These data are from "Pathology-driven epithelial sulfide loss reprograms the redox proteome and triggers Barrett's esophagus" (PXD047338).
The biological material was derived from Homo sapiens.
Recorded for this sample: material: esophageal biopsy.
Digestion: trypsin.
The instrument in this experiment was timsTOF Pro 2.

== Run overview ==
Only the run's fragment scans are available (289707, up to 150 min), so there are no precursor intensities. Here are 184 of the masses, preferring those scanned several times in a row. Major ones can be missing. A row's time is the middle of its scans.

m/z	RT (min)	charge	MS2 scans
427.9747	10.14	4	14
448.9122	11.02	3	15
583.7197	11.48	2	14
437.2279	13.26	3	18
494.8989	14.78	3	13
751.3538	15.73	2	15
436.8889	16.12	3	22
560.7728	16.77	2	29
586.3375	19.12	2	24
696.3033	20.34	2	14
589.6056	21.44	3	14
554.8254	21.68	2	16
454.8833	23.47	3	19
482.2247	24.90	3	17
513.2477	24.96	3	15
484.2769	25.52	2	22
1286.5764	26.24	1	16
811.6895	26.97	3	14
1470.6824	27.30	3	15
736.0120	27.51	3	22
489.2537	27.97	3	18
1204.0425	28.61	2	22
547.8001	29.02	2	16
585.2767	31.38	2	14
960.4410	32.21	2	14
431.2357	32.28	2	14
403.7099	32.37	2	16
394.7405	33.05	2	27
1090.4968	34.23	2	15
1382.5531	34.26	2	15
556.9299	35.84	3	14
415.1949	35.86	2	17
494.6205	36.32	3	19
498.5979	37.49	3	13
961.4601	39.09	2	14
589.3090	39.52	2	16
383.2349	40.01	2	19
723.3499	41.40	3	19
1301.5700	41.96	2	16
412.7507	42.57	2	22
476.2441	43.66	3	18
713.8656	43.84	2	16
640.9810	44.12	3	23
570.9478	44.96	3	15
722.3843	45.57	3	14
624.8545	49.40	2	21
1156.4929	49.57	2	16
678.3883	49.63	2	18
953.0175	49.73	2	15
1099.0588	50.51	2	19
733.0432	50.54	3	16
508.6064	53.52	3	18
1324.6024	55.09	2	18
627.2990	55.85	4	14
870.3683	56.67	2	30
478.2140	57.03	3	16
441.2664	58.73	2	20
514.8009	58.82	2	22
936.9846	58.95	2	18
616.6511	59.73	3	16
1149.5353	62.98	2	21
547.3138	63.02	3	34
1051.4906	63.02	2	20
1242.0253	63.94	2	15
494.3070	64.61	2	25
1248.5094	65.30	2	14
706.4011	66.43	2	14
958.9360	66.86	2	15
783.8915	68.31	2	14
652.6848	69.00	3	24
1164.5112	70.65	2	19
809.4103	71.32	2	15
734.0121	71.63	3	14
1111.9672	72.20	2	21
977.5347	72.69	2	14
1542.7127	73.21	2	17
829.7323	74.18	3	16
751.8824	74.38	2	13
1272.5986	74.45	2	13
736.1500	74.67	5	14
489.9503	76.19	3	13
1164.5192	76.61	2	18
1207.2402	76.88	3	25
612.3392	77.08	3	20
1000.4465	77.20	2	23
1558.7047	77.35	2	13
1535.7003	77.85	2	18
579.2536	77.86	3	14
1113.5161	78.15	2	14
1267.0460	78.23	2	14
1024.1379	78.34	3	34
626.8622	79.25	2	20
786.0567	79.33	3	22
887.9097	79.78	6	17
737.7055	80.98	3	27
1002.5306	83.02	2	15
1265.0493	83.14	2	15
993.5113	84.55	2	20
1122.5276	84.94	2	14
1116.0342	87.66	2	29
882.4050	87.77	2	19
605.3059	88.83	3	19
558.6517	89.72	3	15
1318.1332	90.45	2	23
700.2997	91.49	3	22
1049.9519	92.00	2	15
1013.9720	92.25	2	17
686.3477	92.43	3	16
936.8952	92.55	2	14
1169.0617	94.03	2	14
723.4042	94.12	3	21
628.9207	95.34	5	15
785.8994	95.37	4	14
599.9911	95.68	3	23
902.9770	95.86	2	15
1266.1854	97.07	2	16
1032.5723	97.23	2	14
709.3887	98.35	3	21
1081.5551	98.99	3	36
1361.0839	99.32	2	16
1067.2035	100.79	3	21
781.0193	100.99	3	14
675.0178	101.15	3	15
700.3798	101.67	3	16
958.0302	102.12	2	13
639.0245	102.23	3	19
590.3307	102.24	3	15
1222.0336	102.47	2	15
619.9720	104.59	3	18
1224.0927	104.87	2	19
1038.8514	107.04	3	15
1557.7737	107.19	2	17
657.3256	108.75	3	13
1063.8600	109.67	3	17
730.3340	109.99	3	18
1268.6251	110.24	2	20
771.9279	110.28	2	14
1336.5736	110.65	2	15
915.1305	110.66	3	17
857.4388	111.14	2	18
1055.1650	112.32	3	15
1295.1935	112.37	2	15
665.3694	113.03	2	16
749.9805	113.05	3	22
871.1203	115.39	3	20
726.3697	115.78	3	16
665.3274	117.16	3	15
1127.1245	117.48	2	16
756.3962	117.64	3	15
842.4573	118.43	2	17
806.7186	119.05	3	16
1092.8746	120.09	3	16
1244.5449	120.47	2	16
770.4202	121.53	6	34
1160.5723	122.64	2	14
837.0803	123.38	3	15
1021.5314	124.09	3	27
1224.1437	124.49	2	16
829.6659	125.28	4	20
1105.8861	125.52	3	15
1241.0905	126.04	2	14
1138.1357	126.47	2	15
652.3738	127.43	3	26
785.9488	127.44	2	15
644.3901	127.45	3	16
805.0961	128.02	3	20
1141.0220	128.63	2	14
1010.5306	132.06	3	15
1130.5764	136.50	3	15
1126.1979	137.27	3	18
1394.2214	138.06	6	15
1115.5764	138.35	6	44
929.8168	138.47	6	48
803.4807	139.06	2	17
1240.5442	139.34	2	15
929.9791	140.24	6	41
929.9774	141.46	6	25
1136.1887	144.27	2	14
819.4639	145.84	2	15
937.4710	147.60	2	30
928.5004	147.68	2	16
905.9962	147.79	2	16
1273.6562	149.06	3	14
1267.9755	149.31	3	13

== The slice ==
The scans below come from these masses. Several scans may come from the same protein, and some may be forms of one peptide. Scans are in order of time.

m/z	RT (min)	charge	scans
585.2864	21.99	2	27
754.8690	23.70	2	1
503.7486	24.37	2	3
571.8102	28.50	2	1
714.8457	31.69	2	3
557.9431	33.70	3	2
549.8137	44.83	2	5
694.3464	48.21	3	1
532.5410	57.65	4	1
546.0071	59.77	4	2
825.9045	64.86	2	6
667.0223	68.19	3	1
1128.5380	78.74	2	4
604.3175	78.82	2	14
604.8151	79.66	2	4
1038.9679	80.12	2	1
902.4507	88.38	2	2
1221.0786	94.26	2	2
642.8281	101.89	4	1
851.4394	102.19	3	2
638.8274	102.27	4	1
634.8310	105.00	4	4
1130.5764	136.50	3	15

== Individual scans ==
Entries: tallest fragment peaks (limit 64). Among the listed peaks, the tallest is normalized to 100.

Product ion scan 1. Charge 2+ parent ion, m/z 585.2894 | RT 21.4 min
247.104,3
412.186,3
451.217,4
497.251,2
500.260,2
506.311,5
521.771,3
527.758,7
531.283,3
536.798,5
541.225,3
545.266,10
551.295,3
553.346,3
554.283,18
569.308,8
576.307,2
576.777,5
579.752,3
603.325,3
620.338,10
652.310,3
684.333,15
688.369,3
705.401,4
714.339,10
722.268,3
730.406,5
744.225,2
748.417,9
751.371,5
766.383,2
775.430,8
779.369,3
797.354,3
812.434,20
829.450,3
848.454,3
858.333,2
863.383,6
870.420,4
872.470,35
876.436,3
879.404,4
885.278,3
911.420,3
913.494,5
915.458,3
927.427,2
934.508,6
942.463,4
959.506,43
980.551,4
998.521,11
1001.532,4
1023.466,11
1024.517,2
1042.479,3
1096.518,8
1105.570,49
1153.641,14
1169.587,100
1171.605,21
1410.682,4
Likeliest peptide: GNWKDKFM[Oxidation]K - 90%
Source protein: Leukocyte elastase inhibitor (SERPINB1, P30740)
Labelled peaks: 569.31 -> y4, 576.78 -> prec-NH3++, 620.34 -> y5-CH4SO, 684.33 -> y5, 812.43 -> y6, 876.44 -> b7, 934.51 -> y7-CH4SO, 998.52 -> y7, 1023.47 -> b8

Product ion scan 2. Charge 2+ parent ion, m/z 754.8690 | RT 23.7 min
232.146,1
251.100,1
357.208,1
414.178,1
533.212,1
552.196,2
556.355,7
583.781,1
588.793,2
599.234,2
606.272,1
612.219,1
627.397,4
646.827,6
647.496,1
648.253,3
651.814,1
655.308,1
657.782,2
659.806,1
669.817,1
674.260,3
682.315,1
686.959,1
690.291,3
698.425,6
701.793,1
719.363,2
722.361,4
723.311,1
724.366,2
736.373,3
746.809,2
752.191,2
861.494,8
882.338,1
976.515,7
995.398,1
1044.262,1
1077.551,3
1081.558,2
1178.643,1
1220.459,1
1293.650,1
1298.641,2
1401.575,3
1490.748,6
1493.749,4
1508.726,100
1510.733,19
Likeliest peptide: TDGGTTDYAAPVKGR - 99%
Source protein: Immunoglobulin heavy variable 3-15 (IGHV3-15, A0A0B4J1V0)
Labelled peaks: 533.21 -> b6, 556.36 -> y5, 627.40 -> y6, 646.83 -> y13++, 648.25 -> b7, 698.43 -> y7, 861.49 -> y8, 882.34 -> b9, 976.52 -> y9, 1077.55 -> y10, 1508.73 -> prec

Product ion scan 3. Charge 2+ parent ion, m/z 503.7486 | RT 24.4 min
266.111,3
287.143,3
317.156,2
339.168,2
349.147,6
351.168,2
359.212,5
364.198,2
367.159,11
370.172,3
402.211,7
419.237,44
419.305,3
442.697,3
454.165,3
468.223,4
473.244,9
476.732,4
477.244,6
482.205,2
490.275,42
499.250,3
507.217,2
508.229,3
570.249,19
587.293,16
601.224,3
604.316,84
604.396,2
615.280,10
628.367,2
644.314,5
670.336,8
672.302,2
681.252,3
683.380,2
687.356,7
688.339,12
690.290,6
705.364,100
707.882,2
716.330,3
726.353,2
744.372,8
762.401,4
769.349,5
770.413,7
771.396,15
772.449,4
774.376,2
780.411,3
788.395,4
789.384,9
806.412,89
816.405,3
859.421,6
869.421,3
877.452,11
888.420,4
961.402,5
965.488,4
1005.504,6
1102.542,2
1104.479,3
Likeliest peptide: EATTNAPFR - 99%
Source protein: Leukocyte elastase inhibitor (SERPINB1, P30740)
Labelled peaks: 402.21 -> y3-NH3, 419.24 -> y3, 473.24 -> y4-NH3, 490.28 -> y4, 570.25 -> b6-H2O, 587.29 -> y5-NH3, 604.32 -> y5, 687.36 -> y6-H2O, 688.34 -> y6-NH3, 705.36 -> y6, 788.40 -> y7-H2O, 789.38 -> y7-NH3, 806.41 -> y7, 877.45 -> y8

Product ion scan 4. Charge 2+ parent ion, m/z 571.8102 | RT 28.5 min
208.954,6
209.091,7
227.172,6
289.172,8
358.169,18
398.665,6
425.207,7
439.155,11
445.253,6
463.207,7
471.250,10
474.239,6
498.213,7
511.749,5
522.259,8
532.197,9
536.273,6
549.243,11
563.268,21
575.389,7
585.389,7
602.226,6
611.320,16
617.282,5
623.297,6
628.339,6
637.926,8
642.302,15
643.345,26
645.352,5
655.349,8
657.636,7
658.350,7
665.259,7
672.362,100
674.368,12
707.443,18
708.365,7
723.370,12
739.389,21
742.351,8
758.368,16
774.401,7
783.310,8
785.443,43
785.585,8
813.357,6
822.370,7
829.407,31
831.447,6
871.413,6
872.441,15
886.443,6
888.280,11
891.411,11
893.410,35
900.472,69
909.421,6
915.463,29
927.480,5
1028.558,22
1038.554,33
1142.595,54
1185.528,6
Likeliest peptide: NKDLPESALR - 90%
Source protein: Bifunctional purine biosynthesis protein ATIC (ATIC, P31939)
Labelled peaks: 358.17 -> b3, 471.25 -> b4, 672.36 -> y6, 785.44 -> y7, 900.47 -> y8, 1028.56 -> y9

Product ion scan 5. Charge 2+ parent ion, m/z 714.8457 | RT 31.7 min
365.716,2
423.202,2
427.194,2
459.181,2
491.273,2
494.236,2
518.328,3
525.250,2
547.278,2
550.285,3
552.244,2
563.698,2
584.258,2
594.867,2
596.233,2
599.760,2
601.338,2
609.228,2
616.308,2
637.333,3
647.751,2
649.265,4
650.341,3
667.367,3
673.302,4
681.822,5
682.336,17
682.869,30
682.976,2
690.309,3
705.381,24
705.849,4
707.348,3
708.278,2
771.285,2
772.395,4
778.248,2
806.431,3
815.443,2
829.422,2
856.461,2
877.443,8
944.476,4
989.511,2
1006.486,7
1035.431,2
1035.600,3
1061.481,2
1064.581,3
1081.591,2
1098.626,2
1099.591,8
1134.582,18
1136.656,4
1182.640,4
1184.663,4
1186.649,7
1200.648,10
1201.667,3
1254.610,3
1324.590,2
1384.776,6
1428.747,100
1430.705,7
Likeliest peptide: FM[Oxidation]KEATTNAPFR - 90%
Source protein: Leukocyte elastase inhibitor (SERPINB1, P30740)
Labelled peaks: 423.20 -> b3, 552.24 -> b4, 877.44 -> y8, 1006.49 -> y9, 1134.58 -> y10

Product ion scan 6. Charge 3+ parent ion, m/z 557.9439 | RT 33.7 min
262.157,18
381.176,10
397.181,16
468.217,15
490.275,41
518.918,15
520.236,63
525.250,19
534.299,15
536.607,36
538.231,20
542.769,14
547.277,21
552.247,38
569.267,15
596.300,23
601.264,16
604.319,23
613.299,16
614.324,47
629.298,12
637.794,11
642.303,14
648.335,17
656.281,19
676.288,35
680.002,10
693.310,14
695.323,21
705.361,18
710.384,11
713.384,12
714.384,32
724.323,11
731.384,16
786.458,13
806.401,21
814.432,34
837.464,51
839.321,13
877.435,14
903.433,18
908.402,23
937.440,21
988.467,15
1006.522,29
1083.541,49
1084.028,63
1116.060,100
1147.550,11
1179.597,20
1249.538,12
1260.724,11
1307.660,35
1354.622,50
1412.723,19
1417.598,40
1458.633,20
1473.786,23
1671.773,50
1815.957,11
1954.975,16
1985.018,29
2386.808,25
Relative to scan 3, this peptide measures about 665.33 Da heavier. The peaks in common include that scan's y4, y5, y6 and y7.
Likeliest peptide: DKFM[Oxidation]KEATTNAPFR - 90%
Source protein: Leukocyte elastase inhibitor (SERPINB1, P30740)
Labelled peaks: 490.28 -> y4, 536.61 -> prec-CH4SO+++, 538.23 -> b4, 604.32 -> y5, 705.36 -> y6, 806.40 -> y7, 988.47 -> y9-H2O

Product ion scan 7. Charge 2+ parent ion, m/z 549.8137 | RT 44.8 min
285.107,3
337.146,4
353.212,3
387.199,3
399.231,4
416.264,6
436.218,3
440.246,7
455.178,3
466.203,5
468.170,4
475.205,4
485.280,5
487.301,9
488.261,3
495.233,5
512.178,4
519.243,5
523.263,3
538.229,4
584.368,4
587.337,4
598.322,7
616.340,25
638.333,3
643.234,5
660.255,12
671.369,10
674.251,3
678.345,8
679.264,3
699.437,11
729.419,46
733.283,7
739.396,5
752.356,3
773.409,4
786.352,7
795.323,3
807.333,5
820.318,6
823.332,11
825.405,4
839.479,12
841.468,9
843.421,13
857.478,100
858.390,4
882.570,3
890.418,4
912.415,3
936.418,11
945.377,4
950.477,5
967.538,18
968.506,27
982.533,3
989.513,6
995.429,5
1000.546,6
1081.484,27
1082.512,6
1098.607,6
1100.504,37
Likeliest peptide: IQQLEALQR - 99%
Source protein: Aldehyde dehydrogenase, dimeric NADP-preferring (ALDH3A1, P30838)
Labelled peaks: 399.23 -> y3-NH3, 416.26 -> y3, 487.30 -> y4, 598.32 -> y5-H2O, 616.34 -> y5, 729.42 -> y6, 839.48 -> y7-H2O, 857.48 -> y7, 967.54 -> y8-H2O, 968.51 -> y8-NH3

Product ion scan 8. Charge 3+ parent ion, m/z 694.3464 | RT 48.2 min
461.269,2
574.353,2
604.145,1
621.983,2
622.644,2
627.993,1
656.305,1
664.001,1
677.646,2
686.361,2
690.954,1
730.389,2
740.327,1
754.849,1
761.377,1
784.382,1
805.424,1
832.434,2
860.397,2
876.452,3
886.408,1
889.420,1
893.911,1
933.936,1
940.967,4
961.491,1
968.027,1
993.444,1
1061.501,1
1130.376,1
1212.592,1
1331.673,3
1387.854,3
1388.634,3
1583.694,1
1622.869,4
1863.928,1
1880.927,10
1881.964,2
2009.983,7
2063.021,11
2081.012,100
Likeliest peptide: AEEEYKLEKEEEISNLK - 99%
Source protein: Rho-associated protein kinase 1 (ROCK1, Q13464)
Labelled peaks: 461.27 -> y4, 574.35 -> y5, 686.36 -> y6-NH3, 730.39 -> y12++, 832.43 -> y7, 876.45 -> y14++, 940.97 -> y15++, 961.49 -> y8, 1331.67 -> y11, 1622.87 -> y13, 1863.93 -> y15-NH3, 1880.93 -> y15, 2009.98 -> y16, 2081.01 -> prec

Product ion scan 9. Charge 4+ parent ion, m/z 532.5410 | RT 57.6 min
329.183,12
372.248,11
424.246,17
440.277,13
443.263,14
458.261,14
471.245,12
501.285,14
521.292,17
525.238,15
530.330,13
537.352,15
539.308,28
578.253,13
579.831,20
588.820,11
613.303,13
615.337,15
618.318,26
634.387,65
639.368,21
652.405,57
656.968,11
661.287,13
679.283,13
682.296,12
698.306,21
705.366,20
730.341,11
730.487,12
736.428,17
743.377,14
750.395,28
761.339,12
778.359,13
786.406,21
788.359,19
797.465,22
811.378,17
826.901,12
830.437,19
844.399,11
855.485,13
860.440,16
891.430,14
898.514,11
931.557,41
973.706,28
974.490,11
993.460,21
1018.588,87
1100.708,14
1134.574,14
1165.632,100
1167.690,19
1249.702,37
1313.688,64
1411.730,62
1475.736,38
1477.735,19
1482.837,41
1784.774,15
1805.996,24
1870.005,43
Likeliest peptide: EKPLALYM[Oxidation]FSSNDKVIKK - 90%
Source protein: Aldehyde dehydrogenase, dimeric NADP-preferring (ALDH3A1, P30838)
Labelled peaks: 501.29 -> y9-NH3++, 618.32 -> b16+++, 634.39 -> b6-H2O, 652.41 -> b6, 705.37 -> internal-PLALYM[Oxidation], 730.49 -> y6, 786.41 -> y13-NH3++, 797.47 -> b7-H2O, 830.44 -> y14++, 931.56 -> y8, 1018.59 -> y9, 1475.74 -> y12, 1870.01 -> y16

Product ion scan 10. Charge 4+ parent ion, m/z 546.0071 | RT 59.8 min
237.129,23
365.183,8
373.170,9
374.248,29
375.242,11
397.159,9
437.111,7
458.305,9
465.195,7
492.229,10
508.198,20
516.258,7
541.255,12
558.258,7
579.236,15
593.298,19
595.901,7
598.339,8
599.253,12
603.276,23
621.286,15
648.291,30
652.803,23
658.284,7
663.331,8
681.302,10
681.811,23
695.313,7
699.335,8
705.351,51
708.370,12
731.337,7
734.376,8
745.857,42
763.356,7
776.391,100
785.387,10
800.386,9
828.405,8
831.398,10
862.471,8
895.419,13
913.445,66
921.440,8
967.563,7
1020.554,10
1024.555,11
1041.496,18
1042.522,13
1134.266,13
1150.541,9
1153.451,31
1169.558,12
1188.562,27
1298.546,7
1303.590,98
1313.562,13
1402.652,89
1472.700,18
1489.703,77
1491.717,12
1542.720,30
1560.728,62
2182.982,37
Likeliest peptide: TYGADLASVDFQHASEDARK - 99%
Source protein: Leukocyte elastase inhibitor (SERPINB1, P30740)
Labelled peaks: 373.17 -> internal-ASVD, 374.25 -> y3, 508.20 -> b5, 603.28 -> b6-H2O, 621.29 -> b6, 705.35 -> y6, 776.39 -> y7, 828.41 -> y15-H2O++, 895.42 -> y8-H2O, 913.45 -> y8, 921.44 -> y17-H2O++, 1041.50 -> y9, 1188.56 -> y10, 1303.59 -> y11, 1402.65 -> y12, 1489.70 -> y13, 1542.72 -> y14-H2O, 1560.73 -> y14

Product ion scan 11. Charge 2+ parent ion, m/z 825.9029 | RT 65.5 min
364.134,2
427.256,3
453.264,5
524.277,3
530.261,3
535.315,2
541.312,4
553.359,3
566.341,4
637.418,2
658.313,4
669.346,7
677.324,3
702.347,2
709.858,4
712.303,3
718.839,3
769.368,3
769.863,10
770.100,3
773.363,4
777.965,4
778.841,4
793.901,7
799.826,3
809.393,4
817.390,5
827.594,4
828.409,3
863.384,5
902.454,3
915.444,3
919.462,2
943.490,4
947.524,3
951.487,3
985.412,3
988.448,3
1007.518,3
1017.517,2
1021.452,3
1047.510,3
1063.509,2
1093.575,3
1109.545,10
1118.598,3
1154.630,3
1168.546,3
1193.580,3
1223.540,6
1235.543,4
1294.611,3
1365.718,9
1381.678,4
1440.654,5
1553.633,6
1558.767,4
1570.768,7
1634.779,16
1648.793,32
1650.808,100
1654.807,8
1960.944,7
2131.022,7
Likeliest peptide: none found

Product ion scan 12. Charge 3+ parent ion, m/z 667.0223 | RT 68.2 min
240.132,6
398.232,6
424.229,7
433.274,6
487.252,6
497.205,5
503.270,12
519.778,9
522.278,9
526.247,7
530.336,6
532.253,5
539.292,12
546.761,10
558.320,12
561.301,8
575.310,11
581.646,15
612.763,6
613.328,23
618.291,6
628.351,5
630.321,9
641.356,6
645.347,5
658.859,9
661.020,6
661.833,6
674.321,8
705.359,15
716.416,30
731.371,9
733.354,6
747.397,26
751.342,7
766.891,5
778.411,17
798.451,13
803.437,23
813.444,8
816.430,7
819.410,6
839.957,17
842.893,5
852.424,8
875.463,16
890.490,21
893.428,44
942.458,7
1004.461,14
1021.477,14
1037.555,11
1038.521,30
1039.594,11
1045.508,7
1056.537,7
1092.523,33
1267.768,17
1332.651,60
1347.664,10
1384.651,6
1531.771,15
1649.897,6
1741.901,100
Against scan 9, this peptide measures about 128.09 Da lighter. Moved by the same mass: that scan's y9 to 890.49 (y8 here), y12 to 1347.66 (y11 here), y16 to 1741.90 (y15 here).
Likeliest peptide: EKPLALYM[Oxidation]FSSNDKVIK - 90%
Source protein: Aldehyde dehydrogenase, dimeric NADP-preferring (ALDH3A1, P30838)
Labelled peaks: 240.13 -> b2-H2O, 522.28 -> b5-NH3, 546.76 -> b9-NH3++, 661.02 -> prec-H2O+++, 674.32 -> y11++, 705.36 -> internal-PLALYM[Oxidation], 716.42 -> y6, 890.49 -> y8, 1037.56 -> y9, 1092.52 -> b9-NH3, 1347.66 -> y11, 1531.77 -> y13, 1741.90 -> y15

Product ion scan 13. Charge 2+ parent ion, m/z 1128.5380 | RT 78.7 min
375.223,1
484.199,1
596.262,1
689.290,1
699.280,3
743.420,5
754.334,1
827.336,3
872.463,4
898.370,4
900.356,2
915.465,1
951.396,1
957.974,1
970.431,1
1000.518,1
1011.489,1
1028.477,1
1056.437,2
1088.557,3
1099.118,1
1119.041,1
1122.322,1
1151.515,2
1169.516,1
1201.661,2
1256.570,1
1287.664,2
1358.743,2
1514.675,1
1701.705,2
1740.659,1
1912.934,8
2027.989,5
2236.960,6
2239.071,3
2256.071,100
Likeliest peptide: VEDPEEGAAASISQEPSLADIK - 99%
Source protein: Isoform 2 of Solute carrier family 12 member 6 (SLC12A6, Q9UHW9-2) (or a close relative)
Labelled peaks: 375.22 -> y3, 484.20 -> internal-PEEGA, 699.28 -> b6, 743.42 -> y7, 827.34 -> b8, 872.46 -> y8, 898.37 -> b9, 951.40 -> b10-H2O, 1000.52 -> y9, 1056.44 -> b11, 1151.52 -> b12-H2O, 1169.52 -> b12, 1256.57 -> b13, 1287.66 -> y12, 1912.93 -> y19, 2027.99 -> y20, 2256.07 -> prec

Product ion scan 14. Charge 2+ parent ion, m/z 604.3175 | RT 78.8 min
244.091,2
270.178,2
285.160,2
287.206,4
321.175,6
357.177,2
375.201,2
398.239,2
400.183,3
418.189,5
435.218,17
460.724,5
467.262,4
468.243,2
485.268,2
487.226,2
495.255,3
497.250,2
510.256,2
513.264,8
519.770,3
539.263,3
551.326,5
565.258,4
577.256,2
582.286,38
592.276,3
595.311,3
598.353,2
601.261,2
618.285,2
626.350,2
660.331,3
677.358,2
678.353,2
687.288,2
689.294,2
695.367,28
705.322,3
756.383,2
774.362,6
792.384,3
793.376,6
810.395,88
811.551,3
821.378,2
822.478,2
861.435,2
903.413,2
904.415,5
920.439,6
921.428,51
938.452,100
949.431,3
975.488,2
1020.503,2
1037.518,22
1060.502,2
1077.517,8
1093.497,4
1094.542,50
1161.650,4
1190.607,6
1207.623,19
Likeliest peptide: LGVQDLFNSSK - 99%
Source protein: Leukocyte elastase inhibitor (SERPINB1, P30740)
Labelled peaks: 244.09 -> internal-QD, 270.18 -> b3, 321.18 -> y3, 357.18 -> internal-QDL, 375.20 -> internal-LFN, 398.24 -> b4, 400.18 -> internal-GVQD, 418.19 -> y4-NH3, 435.22 -> y4, 460.72 -> y8-H2O++, 485.27 -> a5, 495.26 -> b5-H2O, 510.26 -> y9-H2O++, 513.26 -> b5, 539.26 -> y10-NH3++, 565.26 -> y5-NH3, 582.29 -> y5, 595.31 -> prec-H2O++, 598.35 -> a6, 626.35 -> b6, 677.36 -> y6-H2O, 695.37 -> y6, 756.38 -> b7-NH3, 792.38 -> y7-H2O, 793.38 -> y7-NH3, 810.40 -> y7, 920.44 -> y8-H2O, 921.43 -> y8-NH3, 938.45 -> y8, 1020.50 -> y9-NH3, 1037.52 -> y9, 1077.52 -> y10-NH3, 1094.54 -> y10, 1207.62 -> prec

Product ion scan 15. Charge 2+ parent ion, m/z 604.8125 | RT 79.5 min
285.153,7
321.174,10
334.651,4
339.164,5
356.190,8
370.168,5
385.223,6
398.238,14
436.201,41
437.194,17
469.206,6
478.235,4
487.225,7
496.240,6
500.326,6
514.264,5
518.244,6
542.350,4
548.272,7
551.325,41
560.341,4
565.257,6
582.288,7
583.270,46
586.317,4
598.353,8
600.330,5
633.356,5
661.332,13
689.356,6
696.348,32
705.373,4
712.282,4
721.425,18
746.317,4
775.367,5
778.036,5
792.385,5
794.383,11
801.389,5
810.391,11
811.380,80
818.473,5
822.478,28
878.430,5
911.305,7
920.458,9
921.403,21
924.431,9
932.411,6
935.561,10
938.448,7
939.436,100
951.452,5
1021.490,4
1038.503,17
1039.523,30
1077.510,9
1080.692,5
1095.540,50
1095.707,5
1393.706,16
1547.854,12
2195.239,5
Compared with scan 14, this peptide measures about 0.99 Da heavier. Recurring here: that scan's b4 and y3. Shifted by that mass: scan 14's y4 to 436.20, y5 to 583.27, y6 to 696.35, y7 to 811.38, y8 to 939.44.
Likeliest peptide: LGVQDLFN[Deamidated]SSK - 99%
Source protein: Leukocyte elastase inhibitor (SERPINB1, P30740)
Labelled peaks: 285.15 -> internal-GVQ, 321.17 -> y3, 398.24 -> b4, 436.20 -> y4, 496.24 -> b5-NH3, 548.27 -> y10++, 565.26 -> y5-H2O, 583.27 -> y5, 696.35 -> y6, 811.38 -> y7, 939.44 -> y8, 1038.50 -> y9, 1077.51 -> y10-H2O

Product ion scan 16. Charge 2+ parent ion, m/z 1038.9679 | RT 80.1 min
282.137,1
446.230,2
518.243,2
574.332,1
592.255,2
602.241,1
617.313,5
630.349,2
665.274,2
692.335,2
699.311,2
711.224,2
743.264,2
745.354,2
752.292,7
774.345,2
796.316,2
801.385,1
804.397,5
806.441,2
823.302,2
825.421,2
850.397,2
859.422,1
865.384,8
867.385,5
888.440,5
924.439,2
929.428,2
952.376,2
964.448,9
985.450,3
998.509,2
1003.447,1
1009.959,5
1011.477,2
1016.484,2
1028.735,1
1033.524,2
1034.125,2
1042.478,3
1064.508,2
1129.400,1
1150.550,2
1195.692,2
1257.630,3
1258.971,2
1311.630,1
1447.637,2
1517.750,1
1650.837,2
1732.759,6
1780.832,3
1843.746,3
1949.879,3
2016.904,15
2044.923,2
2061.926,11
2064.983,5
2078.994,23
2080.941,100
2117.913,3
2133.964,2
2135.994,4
Likeliest peptide: unknown

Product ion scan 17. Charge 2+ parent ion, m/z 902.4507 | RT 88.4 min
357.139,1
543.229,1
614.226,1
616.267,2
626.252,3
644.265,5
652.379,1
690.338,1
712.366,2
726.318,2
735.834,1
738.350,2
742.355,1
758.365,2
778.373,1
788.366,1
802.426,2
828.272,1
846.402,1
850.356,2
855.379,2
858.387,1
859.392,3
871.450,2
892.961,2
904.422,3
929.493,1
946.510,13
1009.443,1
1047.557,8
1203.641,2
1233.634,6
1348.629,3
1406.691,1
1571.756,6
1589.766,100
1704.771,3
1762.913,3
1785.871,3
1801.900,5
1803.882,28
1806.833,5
Likeliest peptide: TLPGSDWTPNAQFITR - 90%
Source protein: Methionine--tRNA ligase, cytoplasmic (MARS1, P56192)
Labelled peaks: 357.14 -> internal-PGSD, 644.27 -> internal-PGSDWT, 738.35 -> y13-NH3++, 858.39 -> b8, 946.51 -> y8, 1047.56 -> y9, 1233.63 -> y10, 1571.76 -> y14-H2O, 1589.77 -> y14

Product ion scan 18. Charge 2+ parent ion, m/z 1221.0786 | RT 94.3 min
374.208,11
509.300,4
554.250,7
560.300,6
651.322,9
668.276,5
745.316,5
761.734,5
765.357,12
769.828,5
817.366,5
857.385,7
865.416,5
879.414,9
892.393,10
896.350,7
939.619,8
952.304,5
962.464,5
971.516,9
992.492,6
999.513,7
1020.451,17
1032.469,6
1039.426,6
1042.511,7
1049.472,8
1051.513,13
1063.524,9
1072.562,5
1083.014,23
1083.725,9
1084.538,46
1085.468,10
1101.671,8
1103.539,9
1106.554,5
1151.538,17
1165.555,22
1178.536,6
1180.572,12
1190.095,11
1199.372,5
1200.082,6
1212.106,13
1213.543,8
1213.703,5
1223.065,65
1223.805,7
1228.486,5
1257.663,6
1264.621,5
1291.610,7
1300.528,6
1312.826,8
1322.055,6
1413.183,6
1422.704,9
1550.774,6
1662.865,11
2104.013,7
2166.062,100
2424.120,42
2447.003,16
Likeliest peptide: IYPEEM[Oxidation]IQTGISAIDGM[Oxidation]NSIAR - 90%
Source protein: V-type proton ATPase subunit B, brain isoform (ATP6V1B2, P21281)
Labelled peaks: 374.21 -> b3, 879.41 -> y8, 992.49 -> y9, 1020.45 -> b8, 1063.52 -> y10, 1083.01 -> y20++, 1178.54 -> b10, 1212.11 -> prec-H2O++, 1291.61 -> b11, 1662.87 -> y16

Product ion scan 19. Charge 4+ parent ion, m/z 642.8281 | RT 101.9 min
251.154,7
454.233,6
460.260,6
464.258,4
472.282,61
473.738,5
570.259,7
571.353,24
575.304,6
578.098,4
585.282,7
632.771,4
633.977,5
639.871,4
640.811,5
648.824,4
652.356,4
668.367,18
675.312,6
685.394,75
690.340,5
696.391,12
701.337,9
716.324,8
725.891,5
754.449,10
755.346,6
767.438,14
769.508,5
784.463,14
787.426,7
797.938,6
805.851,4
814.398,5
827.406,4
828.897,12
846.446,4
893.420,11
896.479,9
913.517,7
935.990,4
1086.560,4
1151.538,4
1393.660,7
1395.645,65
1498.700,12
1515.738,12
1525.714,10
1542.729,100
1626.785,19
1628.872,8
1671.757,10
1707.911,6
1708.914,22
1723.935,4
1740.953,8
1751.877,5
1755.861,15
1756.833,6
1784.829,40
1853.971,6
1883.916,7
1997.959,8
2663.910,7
Likeliest peptide: LHEW[Dioxidation]TKPENLDFIEVNVSLPR - 80%
Source protein: Leukocyte elastase inhibitor (SERPINB1, P30740), if the peptide is right
Labelled peaks: 251.15 -> b2, 472.28 -> y4, 571.35 -> y5, 640.81 -> b10++, 668.37 -> y6-NH3, 685.39 -> y6, 716.32 -> internal-PENLDF, 767.44 -> y7-NH3, 784.46 -> y7, 827.41 -> b6, 896.48 -> y8-NH3, 913.52 -> y8, 1086.56 -> y18-NH3++, 1395.65 -> b11, 1525.71 -> b12-NH3, 1542.73 -> b12, 1723.94 -> y15-H2O, 1756.83 -> a14, 1784.83 -> b14, 1883.92 -> b15, 1997.96 -> b16

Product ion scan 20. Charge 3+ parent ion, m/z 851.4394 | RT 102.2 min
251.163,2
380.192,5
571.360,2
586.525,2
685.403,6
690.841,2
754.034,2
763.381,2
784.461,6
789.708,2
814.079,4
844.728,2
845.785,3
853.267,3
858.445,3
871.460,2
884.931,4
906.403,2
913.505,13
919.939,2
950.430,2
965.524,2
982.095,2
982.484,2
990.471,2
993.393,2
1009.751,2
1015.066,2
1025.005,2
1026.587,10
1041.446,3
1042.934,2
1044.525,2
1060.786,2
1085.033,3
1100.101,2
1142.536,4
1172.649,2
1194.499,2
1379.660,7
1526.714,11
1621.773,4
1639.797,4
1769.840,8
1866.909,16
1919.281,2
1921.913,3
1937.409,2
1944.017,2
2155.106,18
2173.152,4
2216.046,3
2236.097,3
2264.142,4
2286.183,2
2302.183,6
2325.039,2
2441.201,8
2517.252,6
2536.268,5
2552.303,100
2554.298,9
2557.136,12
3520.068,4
Likeliest peptide: LHEW[Oxidation]TKPENLDFIEVNVSLPR - 40%
Source protein: Leukocyte elastase inhibitor (SERPINB1, P30740), if the peptide is right
Labelled peaks: 380.19 -> b3, 571.36 -> y5, 685.40 -> y6, 784.46 -> y7, 871.46 -> y15++, 884.93 -> b14++, 913.51 -> y8, 982.48 -> b16-H2O++, 1026.59 -> y9, 1379.66 -> b11, 1526.71 -> b12, 1621.77 -> b13-H2O, 1639.80 -> b13, 2155.11 -> y18-H2O, 2173.15 -> y18, 2264.14 -> b19-NH3, 2302.18 -> y19, 2552.30 -> prec

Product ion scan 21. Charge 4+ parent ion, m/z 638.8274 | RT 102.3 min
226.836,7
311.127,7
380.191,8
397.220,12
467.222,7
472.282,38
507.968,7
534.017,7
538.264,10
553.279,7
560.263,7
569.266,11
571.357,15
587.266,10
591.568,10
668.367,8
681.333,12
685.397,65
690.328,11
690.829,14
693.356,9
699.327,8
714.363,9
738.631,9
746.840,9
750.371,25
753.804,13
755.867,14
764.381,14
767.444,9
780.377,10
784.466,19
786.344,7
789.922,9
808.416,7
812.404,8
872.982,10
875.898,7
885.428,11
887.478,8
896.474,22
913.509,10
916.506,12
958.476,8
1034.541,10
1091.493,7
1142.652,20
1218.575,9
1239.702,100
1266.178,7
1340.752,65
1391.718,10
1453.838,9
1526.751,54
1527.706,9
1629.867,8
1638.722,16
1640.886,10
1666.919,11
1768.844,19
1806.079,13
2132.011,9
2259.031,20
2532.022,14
Likeliest peptide: LHEW[Oxidation]TKPENLDFIEVNVSLPR - 25% or LHEWTKP[Oxidation]ENLDFIEVNVSLPR - 10%
The site of the modification is ambiguous.
Source protein: Leukocyte elastase inhibitor (SERPINB1, P30740), if the peptide is right
Labelled peaks under the best match: 380.19 -> b3, 472.28 -> y4, 571.36 -> y5, 668.37 -> y6-NH3, 681.33 -> b11-H2O++, 685.40 -> y6, 690.33 -> b11++, 690.83 -> b11++ M+1, 767.44 -> y7-NH3, 784.47 -> y7, 896.47 -> y8-NH3, 913.51 -> y8, 1768.84 -> b14

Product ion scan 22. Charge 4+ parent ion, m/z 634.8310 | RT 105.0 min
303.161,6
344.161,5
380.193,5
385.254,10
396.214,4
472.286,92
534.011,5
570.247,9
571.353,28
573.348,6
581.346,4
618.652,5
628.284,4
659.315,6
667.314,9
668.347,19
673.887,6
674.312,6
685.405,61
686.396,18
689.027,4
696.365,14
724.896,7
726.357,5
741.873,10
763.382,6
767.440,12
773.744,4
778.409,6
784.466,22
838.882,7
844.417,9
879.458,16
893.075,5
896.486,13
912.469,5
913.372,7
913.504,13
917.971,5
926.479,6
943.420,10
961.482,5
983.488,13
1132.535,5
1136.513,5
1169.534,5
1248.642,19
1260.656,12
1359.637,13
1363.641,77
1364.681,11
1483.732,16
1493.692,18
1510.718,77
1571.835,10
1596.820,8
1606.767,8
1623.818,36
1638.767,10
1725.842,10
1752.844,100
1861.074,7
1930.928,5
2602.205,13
Likeliest peptide: LHEWTKPENLDFIEVNVSLPR - 99%
Source protein: Leukocyte elastase inhibitor (SERPINB1, P30740)
Labelled peaks: 380.19 -> b3, 385.25 -> y3, 472.29 -> y4, 571.35 -> y5, 667.31 -> b5, 685.41 -> y6, 689.03 -> b17+++, 767.44 -> y7-NH3, 784.47 -> y7, 896.49 -> y8-NH3, 913.50 -> y8, 917.97 -> b15-NH3++, 926.48 -> b15++, 983.49 -> b16++, 1248.64 -> b10, 1363.64 -> b11, 1493.69 -> b12-NH3, 1510.72 -> b12, 1606.77 -> b13-NH3, 1623.82 -> b13, 1752.84 -> b14

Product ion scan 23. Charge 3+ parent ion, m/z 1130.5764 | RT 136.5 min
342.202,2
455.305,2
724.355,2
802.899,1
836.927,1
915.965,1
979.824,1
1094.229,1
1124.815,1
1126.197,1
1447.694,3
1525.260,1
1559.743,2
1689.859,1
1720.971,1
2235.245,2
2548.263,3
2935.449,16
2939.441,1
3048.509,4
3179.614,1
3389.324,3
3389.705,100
Likeliest peptide: VLELPYQGEELSM[Oxidation]VILLPDDIEDESTGLKK - 60%
Source protein: Leukocyte elastase inhibitor (SERPINB1, P30740), if the peptide is right
Labelled peaks: 342.20 -> b3, 836.93 -> y15++, 2935.45 -> y26, 3048.51 -> y27, 3179.61 -> b29-CH4SO

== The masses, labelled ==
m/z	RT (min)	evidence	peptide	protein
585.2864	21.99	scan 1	GNWKDKFM[Oxidation]K	SERPINB1
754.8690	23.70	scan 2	TDGGTTDYAAPVKGR	IGHV3-15
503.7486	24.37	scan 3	EATTNAPFR	SERPINB1
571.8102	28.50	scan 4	NKDLPESALR	ATIC
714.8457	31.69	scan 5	FM[Oxidation]KEATTNAPFR	SERPINB1
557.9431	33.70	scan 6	DKFM[Oxidation]KEATTNAPFR	SERPINB1
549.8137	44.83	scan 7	IQQLEALQR	ALDH3A1
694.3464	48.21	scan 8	AEEEYKLEKEEEISNLK	ROCK1
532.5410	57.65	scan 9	EKPLALYM[Oxidation]FSSNDKVIKK	ALDH3A1
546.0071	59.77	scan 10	TYGADLASVDFQHASEDARK	SERPINB1
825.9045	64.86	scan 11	not assigned	-
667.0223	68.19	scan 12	EKPLALYM[Oxidation]FSSNDKVIK	ALDH3A1
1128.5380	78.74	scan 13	VEDPEEGAAASISQEPSLADIK	SLC12A6 (or a close relative)
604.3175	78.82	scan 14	LGVQDLFNSSK	SERPINB1
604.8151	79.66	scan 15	LGVQDLFN[Deamidated]SSK	SERPINB1
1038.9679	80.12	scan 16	not assigned	-
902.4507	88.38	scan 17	TLPGSDWTPNAQFITR	MARS1
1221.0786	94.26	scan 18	IYPEEM[Oxidation]IQTGISAIDGM[Oxidation]NSIAR	ATP6V1B2
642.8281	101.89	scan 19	LHEW[Dioxidation]TKPENLDFIEVNVSLPR (uncertain)	SERPINB1, if the peptide is right
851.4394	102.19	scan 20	LHEW[Oxidation]TKPENLDFIEVNVSLPR (only a guess)	SERPINB1, if the peptide is right
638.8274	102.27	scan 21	LHEW[Oxidation]TKPENLDFIEVNVSLPR (only a guess)	SERPINB1, if the peptide is right
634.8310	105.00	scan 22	LHEWTKPENLDFIEVNVSLPR	SERPINB1
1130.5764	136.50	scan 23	VLELPYQGEELSM[Oxidation]VILLPDDIEDESTGLKK (uncertain)	SERPINB1, if the peptide is right

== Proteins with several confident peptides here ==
- Scans 1, 3, 5, 6, 10, 14, 15 and 22: 7 peptides of Leukocyte elastase inhibitor (SERPINB1, P30740). These scans cover residues 111-130, 169-186, 255-275 and 291-301 of its 379 residues. Scans 19, 20, 21 and 23 may belong here too.
- Scans 7, 9 and 12: 3 peptides of Aldehyde dehydrogenase, dimeric NADP-preferring (ALDH3A1, P30838). These scans cover residues 27-35 and 359-376 of its 453 residues.